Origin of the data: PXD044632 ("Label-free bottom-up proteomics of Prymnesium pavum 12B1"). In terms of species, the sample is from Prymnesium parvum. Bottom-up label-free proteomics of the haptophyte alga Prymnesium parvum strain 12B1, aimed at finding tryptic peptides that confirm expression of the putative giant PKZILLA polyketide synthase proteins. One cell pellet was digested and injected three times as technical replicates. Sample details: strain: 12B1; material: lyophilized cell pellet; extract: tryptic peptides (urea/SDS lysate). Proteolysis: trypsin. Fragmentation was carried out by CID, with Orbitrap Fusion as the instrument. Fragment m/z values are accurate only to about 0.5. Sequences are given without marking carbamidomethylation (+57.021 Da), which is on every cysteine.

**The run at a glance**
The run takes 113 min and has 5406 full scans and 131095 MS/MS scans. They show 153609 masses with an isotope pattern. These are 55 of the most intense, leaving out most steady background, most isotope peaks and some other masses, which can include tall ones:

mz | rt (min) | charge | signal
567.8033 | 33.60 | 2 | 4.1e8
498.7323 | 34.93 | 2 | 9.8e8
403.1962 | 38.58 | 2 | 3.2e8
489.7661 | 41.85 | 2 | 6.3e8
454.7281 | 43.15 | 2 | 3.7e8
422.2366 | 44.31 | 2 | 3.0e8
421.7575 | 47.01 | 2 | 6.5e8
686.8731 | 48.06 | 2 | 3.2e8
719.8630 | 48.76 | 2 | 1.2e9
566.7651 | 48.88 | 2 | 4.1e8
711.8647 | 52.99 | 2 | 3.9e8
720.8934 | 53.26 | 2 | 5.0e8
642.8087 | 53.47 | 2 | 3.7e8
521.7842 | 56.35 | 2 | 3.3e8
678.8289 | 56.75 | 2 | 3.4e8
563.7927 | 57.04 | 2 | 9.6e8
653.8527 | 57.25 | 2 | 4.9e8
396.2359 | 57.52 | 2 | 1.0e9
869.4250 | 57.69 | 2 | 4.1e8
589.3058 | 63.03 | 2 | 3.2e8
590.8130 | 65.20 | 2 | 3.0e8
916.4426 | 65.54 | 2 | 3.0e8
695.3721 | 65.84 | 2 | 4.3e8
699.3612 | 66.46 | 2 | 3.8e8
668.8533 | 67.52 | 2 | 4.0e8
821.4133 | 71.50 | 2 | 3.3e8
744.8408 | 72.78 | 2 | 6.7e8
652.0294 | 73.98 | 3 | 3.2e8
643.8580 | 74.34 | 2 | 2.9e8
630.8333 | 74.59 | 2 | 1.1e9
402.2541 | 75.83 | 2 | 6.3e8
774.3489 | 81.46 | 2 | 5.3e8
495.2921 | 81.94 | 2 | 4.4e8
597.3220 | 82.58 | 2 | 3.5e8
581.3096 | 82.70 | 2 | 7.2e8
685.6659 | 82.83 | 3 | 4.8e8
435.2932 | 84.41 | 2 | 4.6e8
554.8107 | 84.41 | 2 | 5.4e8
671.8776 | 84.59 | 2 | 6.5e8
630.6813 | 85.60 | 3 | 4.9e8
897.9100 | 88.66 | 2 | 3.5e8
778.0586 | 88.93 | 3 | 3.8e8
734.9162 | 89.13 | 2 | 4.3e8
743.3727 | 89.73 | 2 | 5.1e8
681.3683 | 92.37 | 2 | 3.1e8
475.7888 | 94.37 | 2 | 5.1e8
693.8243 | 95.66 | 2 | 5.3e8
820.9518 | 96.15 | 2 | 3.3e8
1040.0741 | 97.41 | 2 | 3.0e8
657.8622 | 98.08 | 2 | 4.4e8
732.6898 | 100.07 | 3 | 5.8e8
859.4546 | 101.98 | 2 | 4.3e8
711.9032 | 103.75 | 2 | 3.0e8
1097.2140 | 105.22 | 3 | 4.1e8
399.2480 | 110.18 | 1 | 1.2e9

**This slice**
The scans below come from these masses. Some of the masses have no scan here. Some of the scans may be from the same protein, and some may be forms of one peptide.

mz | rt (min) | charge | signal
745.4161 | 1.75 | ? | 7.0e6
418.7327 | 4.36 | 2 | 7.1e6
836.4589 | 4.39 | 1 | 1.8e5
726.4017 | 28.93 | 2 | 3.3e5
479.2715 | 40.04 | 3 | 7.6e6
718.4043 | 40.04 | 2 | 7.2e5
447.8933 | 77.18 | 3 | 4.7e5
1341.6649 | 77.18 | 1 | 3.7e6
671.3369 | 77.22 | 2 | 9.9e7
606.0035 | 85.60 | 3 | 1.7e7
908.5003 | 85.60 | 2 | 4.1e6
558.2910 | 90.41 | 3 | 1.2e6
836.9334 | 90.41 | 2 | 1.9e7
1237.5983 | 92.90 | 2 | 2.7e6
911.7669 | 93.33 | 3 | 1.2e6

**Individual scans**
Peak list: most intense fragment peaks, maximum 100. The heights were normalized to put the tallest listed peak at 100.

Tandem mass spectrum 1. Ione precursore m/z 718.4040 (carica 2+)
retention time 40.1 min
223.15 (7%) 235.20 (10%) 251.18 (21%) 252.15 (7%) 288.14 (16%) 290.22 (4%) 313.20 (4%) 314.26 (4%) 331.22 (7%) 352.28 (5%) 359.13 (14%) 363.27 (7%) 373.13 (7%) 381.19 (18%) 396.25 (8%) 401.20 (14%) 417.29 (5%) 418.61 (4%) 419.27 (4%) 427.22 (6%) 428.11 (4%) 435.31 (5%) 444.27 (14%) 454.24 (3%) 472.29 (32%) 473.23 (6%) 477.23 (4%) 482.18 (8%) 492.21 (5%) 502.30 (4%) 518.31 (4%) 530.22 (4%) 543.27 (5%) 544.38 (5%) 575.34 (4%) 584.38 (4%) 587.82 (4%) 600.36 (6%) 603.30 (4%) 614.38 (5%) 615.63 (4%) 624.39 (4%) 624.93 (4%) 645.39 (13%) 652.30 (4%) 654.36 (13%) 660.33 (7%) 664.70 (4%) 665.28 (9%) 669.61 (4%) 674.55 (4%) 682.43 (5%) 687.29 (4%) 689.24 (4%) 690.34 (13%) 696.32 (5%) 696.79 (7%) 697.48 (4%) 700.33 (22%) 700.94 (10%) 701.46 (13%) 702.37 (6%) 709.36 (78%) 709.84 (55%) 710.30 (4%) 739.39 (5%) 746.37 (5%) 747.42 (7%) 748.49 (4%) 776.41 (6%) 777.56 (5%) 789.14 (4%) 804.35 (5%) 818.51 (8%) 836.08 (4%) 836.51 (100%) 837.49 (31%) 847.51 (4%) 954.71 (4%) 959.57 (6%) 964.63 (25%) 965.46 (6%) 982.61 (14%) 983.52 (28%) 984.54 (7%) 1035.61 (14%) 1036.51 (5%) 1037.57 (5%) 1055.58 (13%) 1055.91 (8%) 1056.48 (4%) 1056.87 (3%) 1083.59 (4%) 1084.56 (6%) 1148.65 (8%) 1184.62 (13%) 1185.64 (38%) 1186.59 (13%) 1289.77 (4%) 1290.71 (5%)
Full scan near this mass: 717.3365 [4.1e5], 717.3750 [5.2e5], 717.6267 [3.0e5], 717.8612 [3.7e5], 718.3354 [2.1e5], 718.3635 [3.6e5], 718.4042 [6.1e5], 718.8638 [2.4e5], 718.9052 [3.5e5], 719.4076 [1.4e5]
Match: GMVLAKPGSITPHK
ID confidence: very strong, 99%
Source protein: Elongation factor Tu (tufA, B7FC96)
Matched peaks:
381.19: y3
482.18: y4
682.43: y6
739.39: y7
836.51: y8
964.63: y9
1035.61: y10
1148.65: y11
288.14: b3
401.20: b4
472.29: b5
600.36: b6
1055.58: b11
1289.77: b13
645.39: b13++
363.27: y3-H2O
665.28: y6-NH3
818.51: y8-H2O
454.24: b5-H2O
1037.57: b11-H2O
444.27: a5
709.36: parent-H2O++
473.23: b5 M+1
837.49: y8 M+1
965.46: y9 M+1
1036.51: y10 M+1

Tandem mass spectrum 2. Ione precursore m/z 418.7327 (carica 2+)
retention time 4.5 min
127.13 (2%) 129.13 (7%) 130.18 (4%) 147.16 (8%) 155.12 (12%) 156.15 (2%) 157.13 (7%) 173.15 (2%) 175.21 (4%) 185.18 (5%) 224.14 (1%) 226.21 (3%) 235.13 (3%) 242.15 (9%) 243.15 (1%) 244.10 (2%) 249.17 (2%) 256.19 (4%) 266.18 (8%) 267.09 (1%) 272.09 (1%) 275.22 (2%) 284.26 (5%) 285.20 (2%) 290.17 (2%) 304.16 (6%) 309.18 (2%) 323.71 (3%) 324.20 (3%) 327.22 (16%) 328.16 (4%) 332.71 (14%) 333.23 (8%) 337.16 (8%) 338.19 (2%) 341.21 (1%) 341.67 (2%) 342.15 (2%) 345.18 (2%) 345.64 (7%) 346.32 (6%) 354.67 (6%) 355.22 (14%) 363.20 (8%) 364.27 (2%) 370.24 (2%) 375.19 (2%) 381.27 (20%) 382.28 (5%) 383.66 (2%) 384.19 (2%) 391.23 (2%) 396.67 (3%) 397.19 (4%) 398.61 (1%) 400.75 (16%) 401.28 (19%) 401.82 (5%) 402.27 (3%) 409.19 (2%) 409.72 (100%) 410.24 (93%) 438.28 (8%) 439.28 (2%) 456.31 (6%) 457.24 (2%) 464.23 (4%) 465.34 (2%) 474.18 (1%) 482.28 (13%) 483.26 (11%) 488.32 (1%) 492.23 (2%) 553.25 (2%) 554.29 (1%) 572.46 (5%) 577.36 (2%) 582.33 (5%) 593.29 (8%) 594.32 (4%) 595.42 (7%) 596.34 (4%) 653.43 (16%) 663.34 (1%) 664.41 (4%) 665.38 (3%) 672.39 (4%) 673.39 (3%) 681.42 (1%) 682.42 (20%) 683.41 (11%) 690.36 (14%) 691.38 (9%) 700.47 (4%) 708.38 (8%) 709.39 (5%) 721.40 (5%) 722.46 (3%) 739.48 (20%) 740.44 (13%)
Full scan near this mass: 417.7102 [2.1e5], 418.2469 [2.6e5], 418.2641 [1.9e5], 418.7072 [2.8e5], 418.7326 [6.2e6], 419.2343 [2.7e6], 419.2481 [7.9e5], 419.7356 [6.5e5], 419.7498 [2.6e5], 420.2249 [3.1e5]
Compared with scan 1, the neutral mass is about 599.34 Da lighter. Shared peaks include scan 1's y3, y4, y6 and y7. Moved by the same mass: that scan's b11 to 456.31 (b5 here), b13 to 690.36 (b7 here).
Match: PGSITPHK
ID confidence: very strong, 99%
Source protein: Elongation factor Tu (tufA, B7FC96)
Matched peaks:
147.16: y1
284.26: y2
381.27: y3
482.28: y4
595.42: y5
682.42: y6
739.48: y7
155.12: b2
242.15: b3
355.22: b4
456.31: b5
553.25: b6
690.36: b7
129.13: y1-H2O
266.18: y2-H2O
363.20: y3-H2O
577.36: y5-H2O
664.41: y6-H2O
332.71: y6-H2O++
721.40: y7-H2O
438.28: b5-H2O
672.39: b7-H2O
127.13: a2
327.22: a4
409.72: parent-H2O++
382.28: y3 M+1
439.28: b5-H2O M+1
457.24: b5 M+1
596.34: y5 M+1
683.41: y6 M+1

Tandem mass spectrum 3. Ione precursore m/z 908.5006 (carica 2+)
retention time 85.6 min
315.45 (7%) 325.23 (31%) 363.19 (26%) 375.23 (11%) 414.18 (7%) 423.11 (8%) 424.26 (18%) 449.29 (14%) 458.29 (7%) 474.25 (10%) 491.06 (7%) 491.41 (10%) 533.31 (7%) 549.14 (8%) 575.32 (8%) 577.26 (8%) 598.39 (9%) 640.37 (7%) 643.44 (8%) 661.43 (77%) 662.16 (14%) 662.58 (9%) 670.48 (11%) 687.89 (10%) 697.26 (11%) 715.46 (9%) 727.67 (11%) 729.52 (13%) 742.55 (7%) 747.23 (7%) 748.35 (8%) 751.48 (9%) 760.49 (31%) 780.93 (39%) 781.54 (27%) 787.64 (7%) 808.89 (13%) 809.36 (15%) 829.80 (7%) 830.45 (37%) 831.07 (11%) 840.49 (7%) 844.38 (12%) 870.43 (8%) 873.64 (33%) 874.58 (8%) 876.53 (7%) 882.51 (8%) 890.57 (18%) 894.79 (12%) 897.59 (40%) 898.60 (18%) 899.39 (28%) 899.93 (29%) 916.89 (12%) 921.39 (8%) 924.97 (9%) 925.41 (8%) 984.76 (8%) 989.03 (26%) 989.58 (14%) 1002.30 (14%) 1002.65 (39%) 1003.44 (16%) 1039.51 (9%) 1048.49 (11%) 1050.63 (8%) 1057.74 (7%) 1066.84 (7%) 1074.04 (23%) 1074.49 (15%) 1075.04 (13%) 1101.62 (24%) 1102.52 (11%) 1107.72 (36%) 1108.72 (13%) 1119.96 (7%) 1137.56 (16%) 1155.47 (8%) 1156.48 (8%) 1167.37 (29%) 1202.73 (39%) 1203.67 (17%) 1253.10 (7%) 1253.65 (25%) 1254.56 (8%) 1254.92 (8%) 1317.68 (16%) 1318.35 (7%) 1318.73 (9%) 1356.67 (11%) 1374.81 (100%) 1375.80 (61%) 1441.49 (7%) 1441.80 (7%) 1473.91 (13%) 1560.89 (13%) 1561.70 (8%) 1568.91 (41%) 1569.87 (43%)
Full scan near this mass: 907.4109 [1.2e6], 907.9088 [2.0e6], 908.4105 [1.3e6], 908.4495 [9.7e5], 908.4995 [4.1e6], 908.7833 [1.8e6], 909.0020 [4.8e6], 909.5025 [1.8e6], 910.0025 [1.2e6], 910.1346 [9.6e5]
Match: GVVSVGDTVELVGLKDTK
ID confidence: very strong, 99%
Source protein: Elongation factor Tu (tufA, B7FC96)
Matched peaks:
363.19: y3
491.41: y4
661.43: y6
760.49: y7
873.64: y8
1002.65: y9
1101.62: y10
1202.73: y11
1317.68: y12
1374.81: y13
687.89: y13++
1473.91: y14
1560.89: y15
780.93: y15++
830.45: y16++
715.46: b8
1568.91: b16
474.25: y4-NH3
643.44: y6-H2O
742.55: y7-H2O
325.23: b4-H2O
424.26: b5-H2O
925.41: b10-H2O
1137.56: b12-H2O
414.18: a5
899.39: parent-H2O++
874.58: y8 M+1
1102.52: y10 M+1
1203.67: y11 M+1
1375.80: y13 M+1
1561.70: y15 M+1
1569.87: b16 M+1

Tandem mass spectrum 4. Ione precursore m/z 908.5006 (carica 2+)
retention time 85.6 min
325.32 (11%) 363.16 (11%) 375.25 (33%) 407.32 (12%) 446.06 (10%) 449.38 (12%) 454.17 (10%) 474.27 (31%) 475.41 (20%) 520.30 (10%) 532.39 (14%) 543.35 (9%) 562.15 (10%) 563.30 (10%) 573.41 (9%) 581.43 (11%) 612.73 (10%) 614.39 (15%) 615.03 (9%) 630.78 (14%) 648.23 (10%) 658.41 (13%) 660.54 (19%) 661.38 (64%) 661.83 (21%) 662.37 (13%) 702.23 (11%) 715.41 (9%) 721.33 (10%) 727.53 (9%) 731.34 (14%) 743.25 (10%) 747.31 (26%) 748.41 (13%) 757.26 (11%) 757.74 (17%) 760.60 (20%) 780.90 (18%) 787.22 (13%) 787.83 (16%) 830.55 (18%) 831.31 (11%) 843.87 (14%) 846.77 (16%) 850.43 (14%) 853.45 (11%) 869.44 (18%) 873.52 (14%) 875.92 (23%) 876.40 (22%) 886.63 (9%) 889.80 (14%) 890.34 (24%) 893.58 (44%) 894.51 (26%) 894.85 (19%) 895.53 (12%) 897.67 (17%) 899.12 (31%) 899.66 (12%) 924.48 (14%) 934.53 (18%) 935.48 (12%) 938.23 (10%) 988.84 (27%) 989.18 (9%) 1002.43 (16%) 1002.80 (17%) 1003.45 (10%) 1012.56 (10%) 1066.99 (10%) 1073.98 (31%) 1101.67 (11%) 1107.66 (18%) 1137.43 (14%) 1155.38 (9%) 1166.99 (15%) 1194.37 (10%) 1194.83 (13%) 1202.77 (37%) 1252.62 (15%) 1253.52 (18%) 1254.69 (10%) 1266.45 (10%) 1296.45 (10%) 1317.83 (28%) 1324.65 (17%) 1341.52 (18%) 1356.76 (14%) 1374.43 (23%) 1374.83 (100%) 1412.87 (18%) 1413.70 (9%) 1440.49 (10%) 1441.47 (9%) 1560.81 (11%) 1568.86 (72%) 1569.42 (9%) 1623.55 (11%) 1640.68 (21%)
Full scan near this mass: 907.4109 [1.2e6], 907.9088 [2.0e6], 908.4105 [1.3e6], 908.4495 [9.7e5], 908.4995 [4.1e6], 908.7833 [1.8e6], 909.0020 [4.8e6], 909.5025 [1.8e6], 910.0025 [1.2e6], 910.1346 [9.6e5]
The same precursor as scan 3 and at about the same time. The peaks in common include scan 3's y8, y9, y10, y11, y12, y13, y15 and y16++.
Match: GVVSVGDTVELVGLKDTK
ID confidence: very strong, 99%
Source protein: Elongation factor Tu (tufA, B7FC96)
Matched peaks:
363.16: y3
661.38: y6
760.60: y7
873.52: y8
1002.80: y9
1101.67: y10
1202.77: y11
1317.83: y12
1374.83: y13
1560.81: y15
830.55: y16++
614.39: b7
715.41: b8
1568.86: b16
474.27: y4-NH3
325.32: b4-H2O
899.12: parent-H2O++

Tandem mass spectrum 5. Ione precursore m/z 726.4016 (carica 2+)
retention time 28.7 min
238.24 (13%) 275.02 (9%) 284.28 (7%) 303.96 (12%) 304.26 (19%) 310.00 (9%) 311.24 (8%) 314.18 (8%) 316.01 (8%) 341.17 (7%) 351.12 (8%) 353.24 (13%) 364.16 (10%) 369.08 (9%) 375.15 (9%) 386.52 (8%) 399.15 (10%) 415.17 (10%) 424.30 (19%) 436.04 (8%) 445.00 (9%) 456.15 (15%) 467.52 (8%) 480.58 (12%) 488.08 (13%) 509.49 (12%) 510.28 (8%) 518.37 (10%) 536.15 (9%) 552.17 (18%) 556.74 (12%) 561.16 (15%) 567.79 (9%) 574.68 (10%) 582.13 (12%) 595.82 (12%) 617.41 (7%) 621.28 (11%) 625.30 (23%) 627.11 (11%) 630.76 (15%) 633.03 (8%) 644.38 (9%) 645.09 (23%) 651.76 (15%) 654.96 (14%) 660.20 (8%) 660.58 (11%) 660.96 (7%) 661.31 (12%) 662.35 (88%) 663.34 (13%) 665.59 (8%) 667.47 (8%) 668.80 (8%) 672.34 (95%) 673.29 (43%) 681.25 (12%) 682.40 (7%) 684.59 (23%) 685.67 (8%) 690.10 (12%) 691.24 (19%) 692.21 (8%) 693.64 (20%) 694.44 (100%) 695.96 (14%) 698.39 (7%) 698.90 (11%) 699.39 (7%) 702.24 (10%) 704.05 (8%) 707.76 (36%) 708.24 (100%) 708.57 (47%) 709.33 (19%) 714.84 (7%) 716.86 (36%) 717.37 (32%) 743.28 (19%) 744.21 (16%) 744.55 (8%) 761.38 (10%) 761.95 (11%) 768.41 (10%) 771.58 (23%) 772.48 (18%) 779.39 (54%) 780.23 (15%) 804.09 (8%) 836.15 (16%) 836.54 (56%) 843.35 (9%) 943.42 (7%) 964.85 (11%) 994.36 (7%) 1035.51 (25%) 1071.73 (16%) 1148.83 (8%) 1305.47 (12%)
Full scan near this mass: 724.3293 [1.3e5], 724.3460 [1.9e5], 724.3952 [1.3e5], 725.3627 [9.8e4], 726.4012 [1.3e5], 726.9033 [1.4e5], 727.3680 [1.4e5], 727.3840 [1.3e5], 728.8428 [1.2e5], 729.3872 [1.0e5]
Compared with scan 1, the neutral mass is about 16.00 Da heavier. The peaks in common include scan 1's y8, y10 and y11. Shifted by that mass: that scan's b3 to 304.26, b5 to 488.08, b11 to 1071.73.
Match: GM(ox)VLAKPGSITPHK
ID confidence: moderate, 70%
Close rivals: GM(ox)VLAKGPSITPHK (very weak, 20%)
The peaks leave doubt about the order of one residue pair.
Source protein: Elongation factor Tu (tufA, B7FC96), if the peptide is right
Matched peaks (best match):
284.28: y2
836.54: y8
1035.51: y10
518.37: y10++
1148.83: y11
304.26: b3
488.08: b5
1071.73: b11
364.16: y3-NH3
399.15: b4-H2O
717.37: parent-H2O++

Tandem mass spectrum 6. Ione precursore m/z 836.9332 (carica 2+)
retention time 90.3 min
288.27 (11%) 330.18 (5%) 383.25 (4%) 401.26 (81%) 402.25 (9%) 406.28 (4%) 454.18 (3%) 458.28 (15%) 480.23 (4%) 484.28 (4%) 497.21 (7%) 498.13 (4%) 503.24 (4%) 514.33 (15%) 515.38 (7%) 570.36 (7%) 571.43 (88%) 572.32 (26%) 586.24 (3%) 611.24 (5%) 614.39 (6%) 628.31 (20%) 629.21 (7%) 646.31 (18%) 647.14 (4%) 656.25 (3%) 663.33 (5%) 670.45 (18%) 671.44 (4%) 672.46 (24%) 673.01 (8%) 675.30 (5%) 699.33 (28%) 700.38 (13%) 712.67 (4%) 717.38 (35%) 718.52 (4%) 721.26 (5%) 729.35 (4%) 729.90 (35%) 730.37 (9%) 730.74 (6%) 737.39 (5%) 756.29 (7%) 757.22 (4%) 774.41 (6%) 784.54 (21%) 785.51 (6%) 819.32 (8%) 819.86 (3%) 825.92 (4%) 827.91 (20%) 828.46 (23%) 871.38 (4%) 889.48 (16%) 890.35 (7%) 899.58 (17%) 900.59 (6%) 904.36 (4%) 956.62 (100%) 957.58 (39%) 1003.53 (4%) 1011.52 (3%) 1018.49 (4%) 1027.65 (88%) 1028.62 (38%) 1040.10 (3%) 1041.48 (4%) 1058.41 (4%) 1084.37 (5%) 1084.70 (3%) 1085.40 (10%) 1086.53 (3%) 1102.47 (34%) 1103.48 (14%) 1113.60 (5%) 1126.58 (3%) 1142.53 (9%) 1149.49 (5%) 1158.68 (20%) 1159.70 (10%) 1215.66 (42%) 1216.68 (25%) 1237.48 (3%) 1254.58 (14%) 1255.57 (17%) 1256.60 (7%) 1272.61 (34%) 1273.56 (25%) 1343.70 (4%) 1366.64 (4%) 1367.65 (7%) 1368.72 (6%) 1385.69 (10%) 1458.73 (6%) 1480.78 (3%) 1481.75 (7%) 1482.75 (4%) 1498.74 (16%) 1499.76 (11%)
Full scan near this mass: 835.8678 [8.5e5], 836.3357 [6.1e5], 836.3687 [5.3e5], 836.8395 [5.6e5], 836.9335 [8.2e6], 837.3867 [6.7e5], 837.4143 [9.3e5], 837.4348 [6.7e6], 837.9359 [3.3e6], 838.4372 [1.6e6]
Match: TLDQGMAGDNVGILIR
ID confidence: very strong, 99%
Source protein: Elongation factor Tu (tufA, B7FC96)
Matched peaks:
288.27: y2
401.26: y3
571.43: y5
670.45: y6
784.54: y7
899.58: y8
956.62: y9
1027.65: y10
1158.68: y11
1215.66: y12
1343.70: y13
672.46: y13++
1458.73: y14
729.90: y14++
330.18: b3
458.28: b4
646.31: b6
717.38: b7
774.41: b8
889.48: b9
1003.53: b10
1102.47: b11
1272.61: b13
1385.69: b14
1498.74: b15
383.25: y3-H2O
497.21: b5-H2O
628.31: b6-H2O
699.33: b7-H2O
756.29: b8-H2O
871.38: b9-H2O
1085.40: b11-NH3
1142.53: b12-NH3
1254.58: b13-H2O
1255.57: b13-NH3
1367.65: b14-H2O
1480.78: b15-H2O
1481.75: b15-NH3
514.33: y4 or y10++
827.91: parent-H2O++
402.25: y3 M+1
572.32: y5 M+1
647.14: b6 M+1
671.44: y6 M+1
718.52: b7 M+1
757.22: b8-H2O M+1
785.51: y7 M+1
890.35: b9 M+1
900.59: y8 M+1
957.58: y9 M+1
1028.62: y10 M+1
1086.53: b11-NH3 M+1
1103.48: b11 M+1
1159.70: y11 M+1
1216.68: y12 M+1
1256.60: b13-NH3 M+1
1273.56: b13 M+1
1482.75: b15-NH3 M+1
1499.76: b15 M+1

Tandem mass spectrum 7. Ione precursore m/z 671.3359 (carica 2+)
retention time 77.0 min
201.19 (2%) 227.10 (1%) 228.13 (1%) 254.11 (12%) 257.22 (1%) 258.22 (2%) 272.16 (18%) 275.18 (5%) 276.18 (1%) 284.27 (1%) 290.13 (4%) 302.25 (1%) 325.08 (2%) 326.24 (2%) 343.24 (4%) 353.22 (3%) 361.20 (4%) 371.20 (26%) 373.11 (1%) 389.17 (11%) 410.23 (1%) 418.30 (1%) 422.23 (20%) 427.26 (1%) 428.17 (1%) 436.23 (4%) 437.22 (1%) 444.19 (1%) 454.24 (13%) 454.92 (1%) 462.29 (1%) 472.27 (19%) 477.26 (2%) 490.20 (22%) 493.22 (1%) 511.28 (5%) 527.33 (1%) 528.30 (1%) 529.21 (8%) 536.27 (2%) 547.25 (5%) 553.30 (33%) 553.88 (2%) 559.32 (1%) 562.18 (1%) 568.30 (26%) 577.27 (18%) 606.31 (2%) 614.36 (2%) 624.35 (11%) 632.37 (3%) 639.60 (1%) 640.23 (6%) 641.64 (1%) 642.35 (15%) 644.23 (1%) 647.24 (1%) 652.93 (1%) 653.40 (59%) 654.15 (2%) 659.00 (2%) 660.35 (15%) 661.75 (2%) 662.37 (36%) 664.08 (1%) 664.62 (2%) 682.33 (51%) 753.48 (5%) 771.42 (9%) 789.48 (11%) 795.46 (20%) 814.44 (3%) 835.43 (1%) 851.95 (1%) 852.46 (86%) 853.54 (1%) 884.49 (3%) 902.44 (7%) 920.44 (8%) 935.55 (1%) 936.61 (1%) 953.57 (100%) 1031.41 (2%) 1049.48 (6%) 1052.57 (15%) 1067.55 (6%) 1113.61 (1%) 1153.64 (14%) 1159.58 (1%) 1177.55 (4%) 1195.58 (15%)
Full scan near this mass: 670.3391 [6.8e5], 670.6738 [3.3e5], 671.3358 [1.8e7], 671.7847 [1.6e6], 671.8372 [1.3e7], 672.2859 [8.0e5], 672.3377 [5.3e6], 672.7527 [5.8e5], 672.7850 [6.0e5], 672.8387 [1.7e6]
Match: STTVTGIEMFQK
ID confidence: very strong, 99%
Source protein: Elongation factor Tu (tufA, B7FC96)
Matched peaks:
275.18: y2
422.23: y3
553.30: y4
682.33: y5
795.46: y6
852.46: y7
953.57: y8
477.26: y8++
1052.57: y9
1153.64: y10
577.27: y10++
290.13: b3
389.17: b4
490.20: b5
547.25: b6
660.35: b7
789.48: b8
920.44: b9
1067.55: b10
1195.58: b11
258.22: y2-NH3
568.30: y10-H2O++
272.16: b3-H2O
371.20: b4-H2O
472.27: b5-H2O
529.21: b6-H2O
642.35: b7-H2O
771.42: b8-H2O
902.44: b9-H2O
1049.48: b10-H2O
1177.55: b11-H2O
361.20: a4
632.37: a7
662.37: parent-H2O++
853.54: y7 M+1

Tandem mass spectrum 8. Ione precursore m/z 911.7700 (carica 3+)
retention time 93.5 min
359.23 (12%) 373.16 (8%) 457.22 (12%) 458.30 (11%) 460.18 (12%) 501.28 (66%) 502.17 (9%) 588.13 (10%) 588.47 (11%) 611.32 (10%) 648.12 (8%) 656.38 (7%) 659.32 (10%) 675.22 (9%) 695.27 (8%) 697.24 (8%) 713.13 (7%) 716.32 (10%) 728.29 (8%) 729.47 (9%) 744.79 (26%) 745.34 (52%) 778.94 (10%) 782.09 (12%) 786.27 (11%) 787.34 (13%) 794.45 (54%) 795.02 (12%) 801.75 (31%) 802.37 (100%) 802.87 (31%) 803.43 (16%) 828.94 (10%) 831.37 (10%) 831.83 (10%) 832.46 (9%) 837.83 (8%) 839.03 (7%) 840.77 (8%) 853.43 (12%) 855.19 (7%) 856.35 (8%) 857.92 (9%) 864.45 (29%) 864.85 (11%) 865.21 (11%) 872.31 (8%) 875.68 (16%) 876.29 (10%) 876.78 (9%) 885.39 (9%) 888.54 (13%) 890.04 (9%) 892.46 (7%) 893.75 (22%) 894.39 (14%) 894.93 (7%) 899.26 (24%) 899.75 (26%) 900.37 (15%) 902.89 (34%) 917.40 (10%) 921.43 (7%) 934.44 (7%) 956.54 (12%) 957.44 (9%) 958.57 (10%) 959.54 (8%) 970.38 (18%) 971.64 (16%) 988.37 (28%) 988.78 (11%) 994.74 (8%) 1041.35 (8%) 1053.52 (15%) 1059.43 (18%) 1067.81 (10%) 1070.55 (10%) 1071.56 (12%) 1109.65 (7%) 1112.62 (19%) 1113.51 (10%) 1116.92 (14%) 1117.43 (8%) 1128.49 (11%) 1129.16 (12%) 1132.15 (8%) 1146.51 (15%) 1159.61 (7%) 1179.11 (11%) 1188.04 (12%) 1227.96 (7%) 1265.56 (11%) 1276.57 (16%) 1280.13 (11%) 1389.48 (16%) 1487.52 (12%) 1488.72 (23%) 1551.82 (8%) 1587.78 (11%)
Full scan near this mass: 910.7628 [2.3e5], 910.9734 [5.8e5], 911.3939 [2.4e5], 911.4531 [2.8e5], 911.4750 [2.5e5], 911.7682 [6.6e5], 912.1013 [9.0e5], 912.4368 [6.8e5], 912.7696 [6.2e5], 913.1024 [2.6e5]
Match: NMITGAAQM(ox)DGGILVVSAADGPM(ox)PQTR
ID confidence: strong, 95%
Source protein: Elongation factor Tu (tufA, B7FC96)
Matched peaks:
501.28: y4
745.34: y6
373.16: y6++
802.37: y7
917.40: y8
988.37: y9
1059.43: y10
1146.51: y11
729.47: y14++
1188.04: y24++
359.23: b3
460.18: b4
659.32: b7
787.34: b8
934.44: b9
1276.57: b13
695.27: b14++
1488.72: b15
744.79: b15++
1587.78: b16
794.45: b16++
837.83: b17++
1116.92: b23++
1280.13: b26++
728.29: y6-NH3
970.38: y9-H2O
1041.35: y10-H2O
828.94: b17-H2O++
864.45: b18-H2O++
1128.49: y11-H2O or y23-H2O++
502.17: y4 M+1

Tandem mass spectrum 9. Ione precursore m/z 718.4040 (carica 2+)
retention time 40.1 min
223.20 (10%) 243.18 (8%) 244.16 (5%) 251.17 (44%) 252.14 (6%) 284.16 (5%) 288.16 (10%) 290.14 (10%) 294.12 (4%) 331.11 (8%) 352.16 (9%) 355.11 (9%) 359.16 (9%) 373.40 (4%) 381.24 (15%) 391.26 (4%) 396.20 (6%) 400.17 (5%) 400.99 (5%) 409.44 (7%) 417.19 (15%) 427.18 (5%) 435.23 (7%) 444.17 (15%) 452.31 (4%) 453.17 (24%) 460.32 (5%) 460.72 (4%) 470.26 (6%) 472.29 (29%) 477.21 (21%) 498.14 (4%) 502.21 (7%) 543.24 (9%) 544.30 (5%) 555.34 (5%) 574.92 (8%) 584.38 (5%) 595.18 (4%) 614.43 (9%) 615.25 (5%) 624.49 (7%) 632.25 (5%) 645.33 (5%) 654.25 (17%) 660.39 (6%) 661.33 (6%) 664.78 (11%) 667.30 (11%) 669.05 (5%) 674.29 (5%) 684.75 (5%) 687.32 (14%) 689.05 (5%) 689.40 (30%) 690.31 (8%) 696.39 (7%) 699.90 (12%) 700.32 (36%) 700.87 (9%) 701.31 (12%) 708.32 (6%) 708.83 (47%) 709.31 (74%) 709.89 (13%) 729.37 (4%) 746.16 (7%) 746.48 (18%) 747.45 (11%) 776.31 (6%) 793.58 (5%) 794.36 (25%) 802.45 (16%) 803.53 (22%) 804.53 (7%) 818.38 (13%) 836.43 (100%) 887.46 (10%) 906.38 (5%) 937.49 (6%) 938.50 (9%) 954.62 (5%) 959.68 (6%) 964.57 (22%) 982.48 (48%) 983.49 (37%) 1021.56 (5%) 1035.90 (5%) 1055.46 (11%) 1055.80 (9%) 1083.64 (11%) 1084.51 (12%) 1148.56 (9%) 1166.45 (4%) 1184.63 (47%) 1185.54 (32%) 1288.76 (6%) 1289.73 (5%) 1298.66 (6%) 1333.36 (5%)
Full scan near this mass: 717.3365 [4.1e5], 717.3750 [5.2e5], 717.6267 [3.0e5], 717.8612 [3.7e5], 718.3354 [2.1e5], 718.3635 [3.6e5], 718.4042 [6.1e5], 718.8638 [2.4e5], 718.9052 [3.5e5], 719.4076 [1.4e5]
The same precursor as scan 1 and at about the same time. The peaks in common include that scan's b3, b5, b11, y3, y8, y9 and y11.
Match: GMVLAKPGSITPHK
ID confidence: very strong, 99%
Source protein: Elongation factor Tu (tufA, B7FC96)
Matched peaks:
284.16: y2
381.24: y3
595.18: y5
836.43: y8
964.57: y9
1148.56: y11
574.92: y11++
624.49: y12++
288.16: b3
472.29: b5
954.62: b10
1055.46: b11
818.38: y8-H2O
937.49: b10-NH3
444.17: a5
709.31: parent-H2O++

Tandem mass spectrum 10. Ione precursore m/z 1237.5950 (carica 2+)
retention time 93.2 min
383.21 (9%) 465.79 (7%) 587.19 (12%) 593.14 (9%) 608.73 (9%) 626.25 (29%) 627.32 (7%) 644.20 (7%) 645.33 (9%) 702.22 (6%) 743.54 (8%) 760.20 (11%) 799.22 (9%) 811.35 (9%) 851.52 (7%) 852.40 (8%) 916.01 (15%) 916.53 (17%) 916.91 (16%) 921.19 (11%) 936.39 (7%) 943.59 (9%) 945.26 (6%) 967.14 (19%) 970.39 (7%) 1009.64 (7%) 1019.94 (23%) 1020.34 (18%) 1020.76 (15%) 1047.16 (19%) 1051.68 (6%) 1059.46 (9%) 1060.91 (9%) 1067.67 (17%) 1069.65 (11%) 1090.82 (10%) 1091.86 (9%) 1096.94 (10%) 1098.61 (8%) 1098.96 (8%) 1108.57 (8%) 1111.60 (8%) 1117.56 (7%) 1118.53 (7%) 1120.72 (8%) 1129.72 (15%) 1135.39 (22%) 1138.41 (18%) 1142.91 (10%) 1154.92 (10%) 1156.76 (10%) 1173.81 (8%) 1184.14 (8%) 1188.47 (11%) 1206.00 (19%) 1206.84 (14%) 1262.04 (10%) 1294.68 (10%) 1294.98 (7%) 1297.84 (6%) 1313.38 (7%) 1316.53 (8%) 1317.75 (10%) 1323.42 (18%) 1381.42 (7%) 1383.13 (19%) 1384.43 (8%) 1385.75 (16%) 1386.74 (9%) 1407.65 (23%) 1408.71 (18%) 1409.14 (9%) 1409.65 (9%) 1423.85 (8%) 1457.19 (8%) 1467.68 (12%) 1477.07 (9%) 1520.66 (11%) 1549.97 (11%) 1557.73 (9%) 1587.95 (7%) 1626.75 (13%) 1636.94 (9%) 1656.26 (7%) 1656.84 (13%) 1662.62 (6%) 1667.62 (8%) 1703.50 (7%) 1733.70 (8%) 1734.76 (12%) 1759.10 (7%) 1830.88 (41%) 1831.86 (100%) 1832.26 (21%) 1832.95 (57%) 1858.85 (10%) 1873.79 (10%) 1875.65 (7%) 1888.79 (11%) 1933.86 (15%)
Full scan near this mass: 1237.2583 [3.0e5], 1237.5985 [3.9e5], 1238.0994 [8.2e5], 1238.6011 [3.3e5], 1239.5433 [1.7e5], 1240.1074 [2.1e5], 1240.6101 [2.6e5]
Match: unassigned

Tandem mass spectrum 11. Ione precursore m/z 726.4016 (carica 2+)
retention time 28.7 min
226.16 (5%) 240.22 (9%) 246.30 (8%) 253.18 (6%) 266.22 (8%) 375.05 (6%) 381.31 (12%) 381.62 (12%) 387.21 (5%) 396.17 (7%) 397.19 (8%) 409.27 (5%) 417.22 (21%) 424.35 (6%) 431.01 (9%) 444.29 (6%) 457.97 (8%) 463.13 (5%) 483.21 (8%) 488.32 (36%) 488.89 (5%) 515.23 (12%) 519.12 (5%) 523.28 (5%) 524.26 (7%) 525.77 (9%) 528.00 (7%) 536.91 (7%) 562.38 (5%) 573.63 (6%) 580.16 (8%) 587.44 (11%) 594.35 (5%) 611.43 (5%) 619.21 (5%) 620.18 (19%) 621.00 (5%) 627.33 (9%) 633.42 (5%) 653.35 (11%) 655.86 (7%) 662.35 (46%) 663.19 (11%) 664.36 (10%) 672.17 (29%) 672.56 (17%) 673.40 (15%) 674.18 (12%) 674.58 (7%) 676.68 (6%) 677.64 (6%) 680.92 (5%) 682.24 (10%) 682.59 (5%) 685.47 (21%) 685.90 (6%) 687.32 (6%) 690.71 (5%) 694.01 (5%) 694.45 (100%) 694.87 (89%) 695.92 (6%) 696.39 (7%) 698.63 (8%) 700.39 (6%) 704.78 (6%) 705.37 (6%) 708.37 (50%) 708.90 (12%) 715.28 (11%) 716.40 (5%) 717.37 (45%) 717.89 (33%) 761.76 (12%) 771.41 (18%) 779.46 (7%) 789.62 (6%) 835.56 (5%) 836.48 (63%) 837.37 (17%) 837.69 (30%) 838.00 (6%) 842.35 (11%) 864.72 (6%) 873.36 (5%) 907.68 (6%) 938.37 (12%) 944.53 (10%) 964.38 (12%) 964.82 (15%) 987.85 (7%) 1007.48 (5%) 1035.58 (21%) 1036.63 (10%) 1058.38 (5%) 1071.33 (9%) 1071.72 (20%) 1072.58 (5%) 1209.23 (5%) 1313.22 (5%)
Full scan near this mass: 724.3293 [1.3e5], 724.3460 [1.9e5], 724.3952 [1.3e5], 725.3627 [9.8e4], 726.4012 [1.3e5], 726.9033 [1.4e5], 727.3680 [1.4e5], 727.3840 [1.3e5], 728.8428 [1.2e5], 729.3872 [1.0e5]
Relative to scan 1, this peptide measures about 16.00 Da heavier. Shared peaks include scan 1's y3, y6, y8, y9 and y10. Shifted by that mass: that scan's b4 to 417.22, b5 to 488.32, b11 to 1071.72.
Match: GM(ox)VLAKPGSITPHK
ID confidence: strong, 90%
Source protein: Elongation factor Tu (tufA, B7FC96)
Matched peaks:
381.31: y3
682.24: y6
836.48: y8
964.82: y9
1035.58: y10
417.22: b4
488.32: b5
1071.72: b11
266.22: y2-H2O
696.39: b7-NH3
685.47: a7
717.37: parent-H2O++
837.37: y8 M+1
1036.63: y10 M+1
1072.58: b11 M+1

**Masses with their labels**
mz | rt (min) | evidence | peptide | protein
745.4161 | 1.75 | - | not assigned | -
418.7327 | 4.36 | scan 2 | PGSITPHK | tufA
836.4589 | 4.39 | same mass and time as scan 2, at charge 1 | PGSITPHK | tufA
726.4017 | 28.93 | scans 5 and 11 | GM(ox)VLAKPGSITPHK | tufA
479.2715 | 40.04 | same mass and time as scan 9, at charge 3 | GMVLAKPGSITPHK | tufA
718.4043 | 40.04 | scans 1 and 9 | GMVLAKPGSITPHK | tufA
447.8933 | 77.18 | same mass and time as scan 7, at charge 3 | STTVTGIEMFQK | tufA
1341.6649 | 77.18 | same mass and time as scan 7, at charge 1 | STTVTGIEMFQK | tufA
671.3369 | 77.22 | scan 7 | STTVTGIEMFQK | tufA
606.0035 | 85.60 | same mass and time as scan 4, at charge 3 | GVVSVGDTVELVGLKDTK | tufA
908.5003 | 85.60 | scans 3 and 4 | GVVSVGDTVELVGLKDTK | tufA
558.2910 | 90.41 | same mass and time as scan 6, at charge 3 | TLDQGMAGDNVGILIR | tufA
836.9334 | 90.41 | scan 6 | TLDQGMAGDNVGILIR | tufA
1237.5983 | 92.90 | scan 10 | not assigned | -
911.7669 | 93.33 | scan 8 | NMITGAAQM(ox)DGGILVVSAADGPM(ox)PQTR | tufA

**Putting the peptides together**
- Scans 1, 2, 3, 4, 6, 7, 8, 9 and 11: 6 peptides of Elongation factor Tu (tufA, B7FC96). These scans cover residues 4-30, 157-202 and 212-225 of its 249 residues. Scan 5 may belong here too.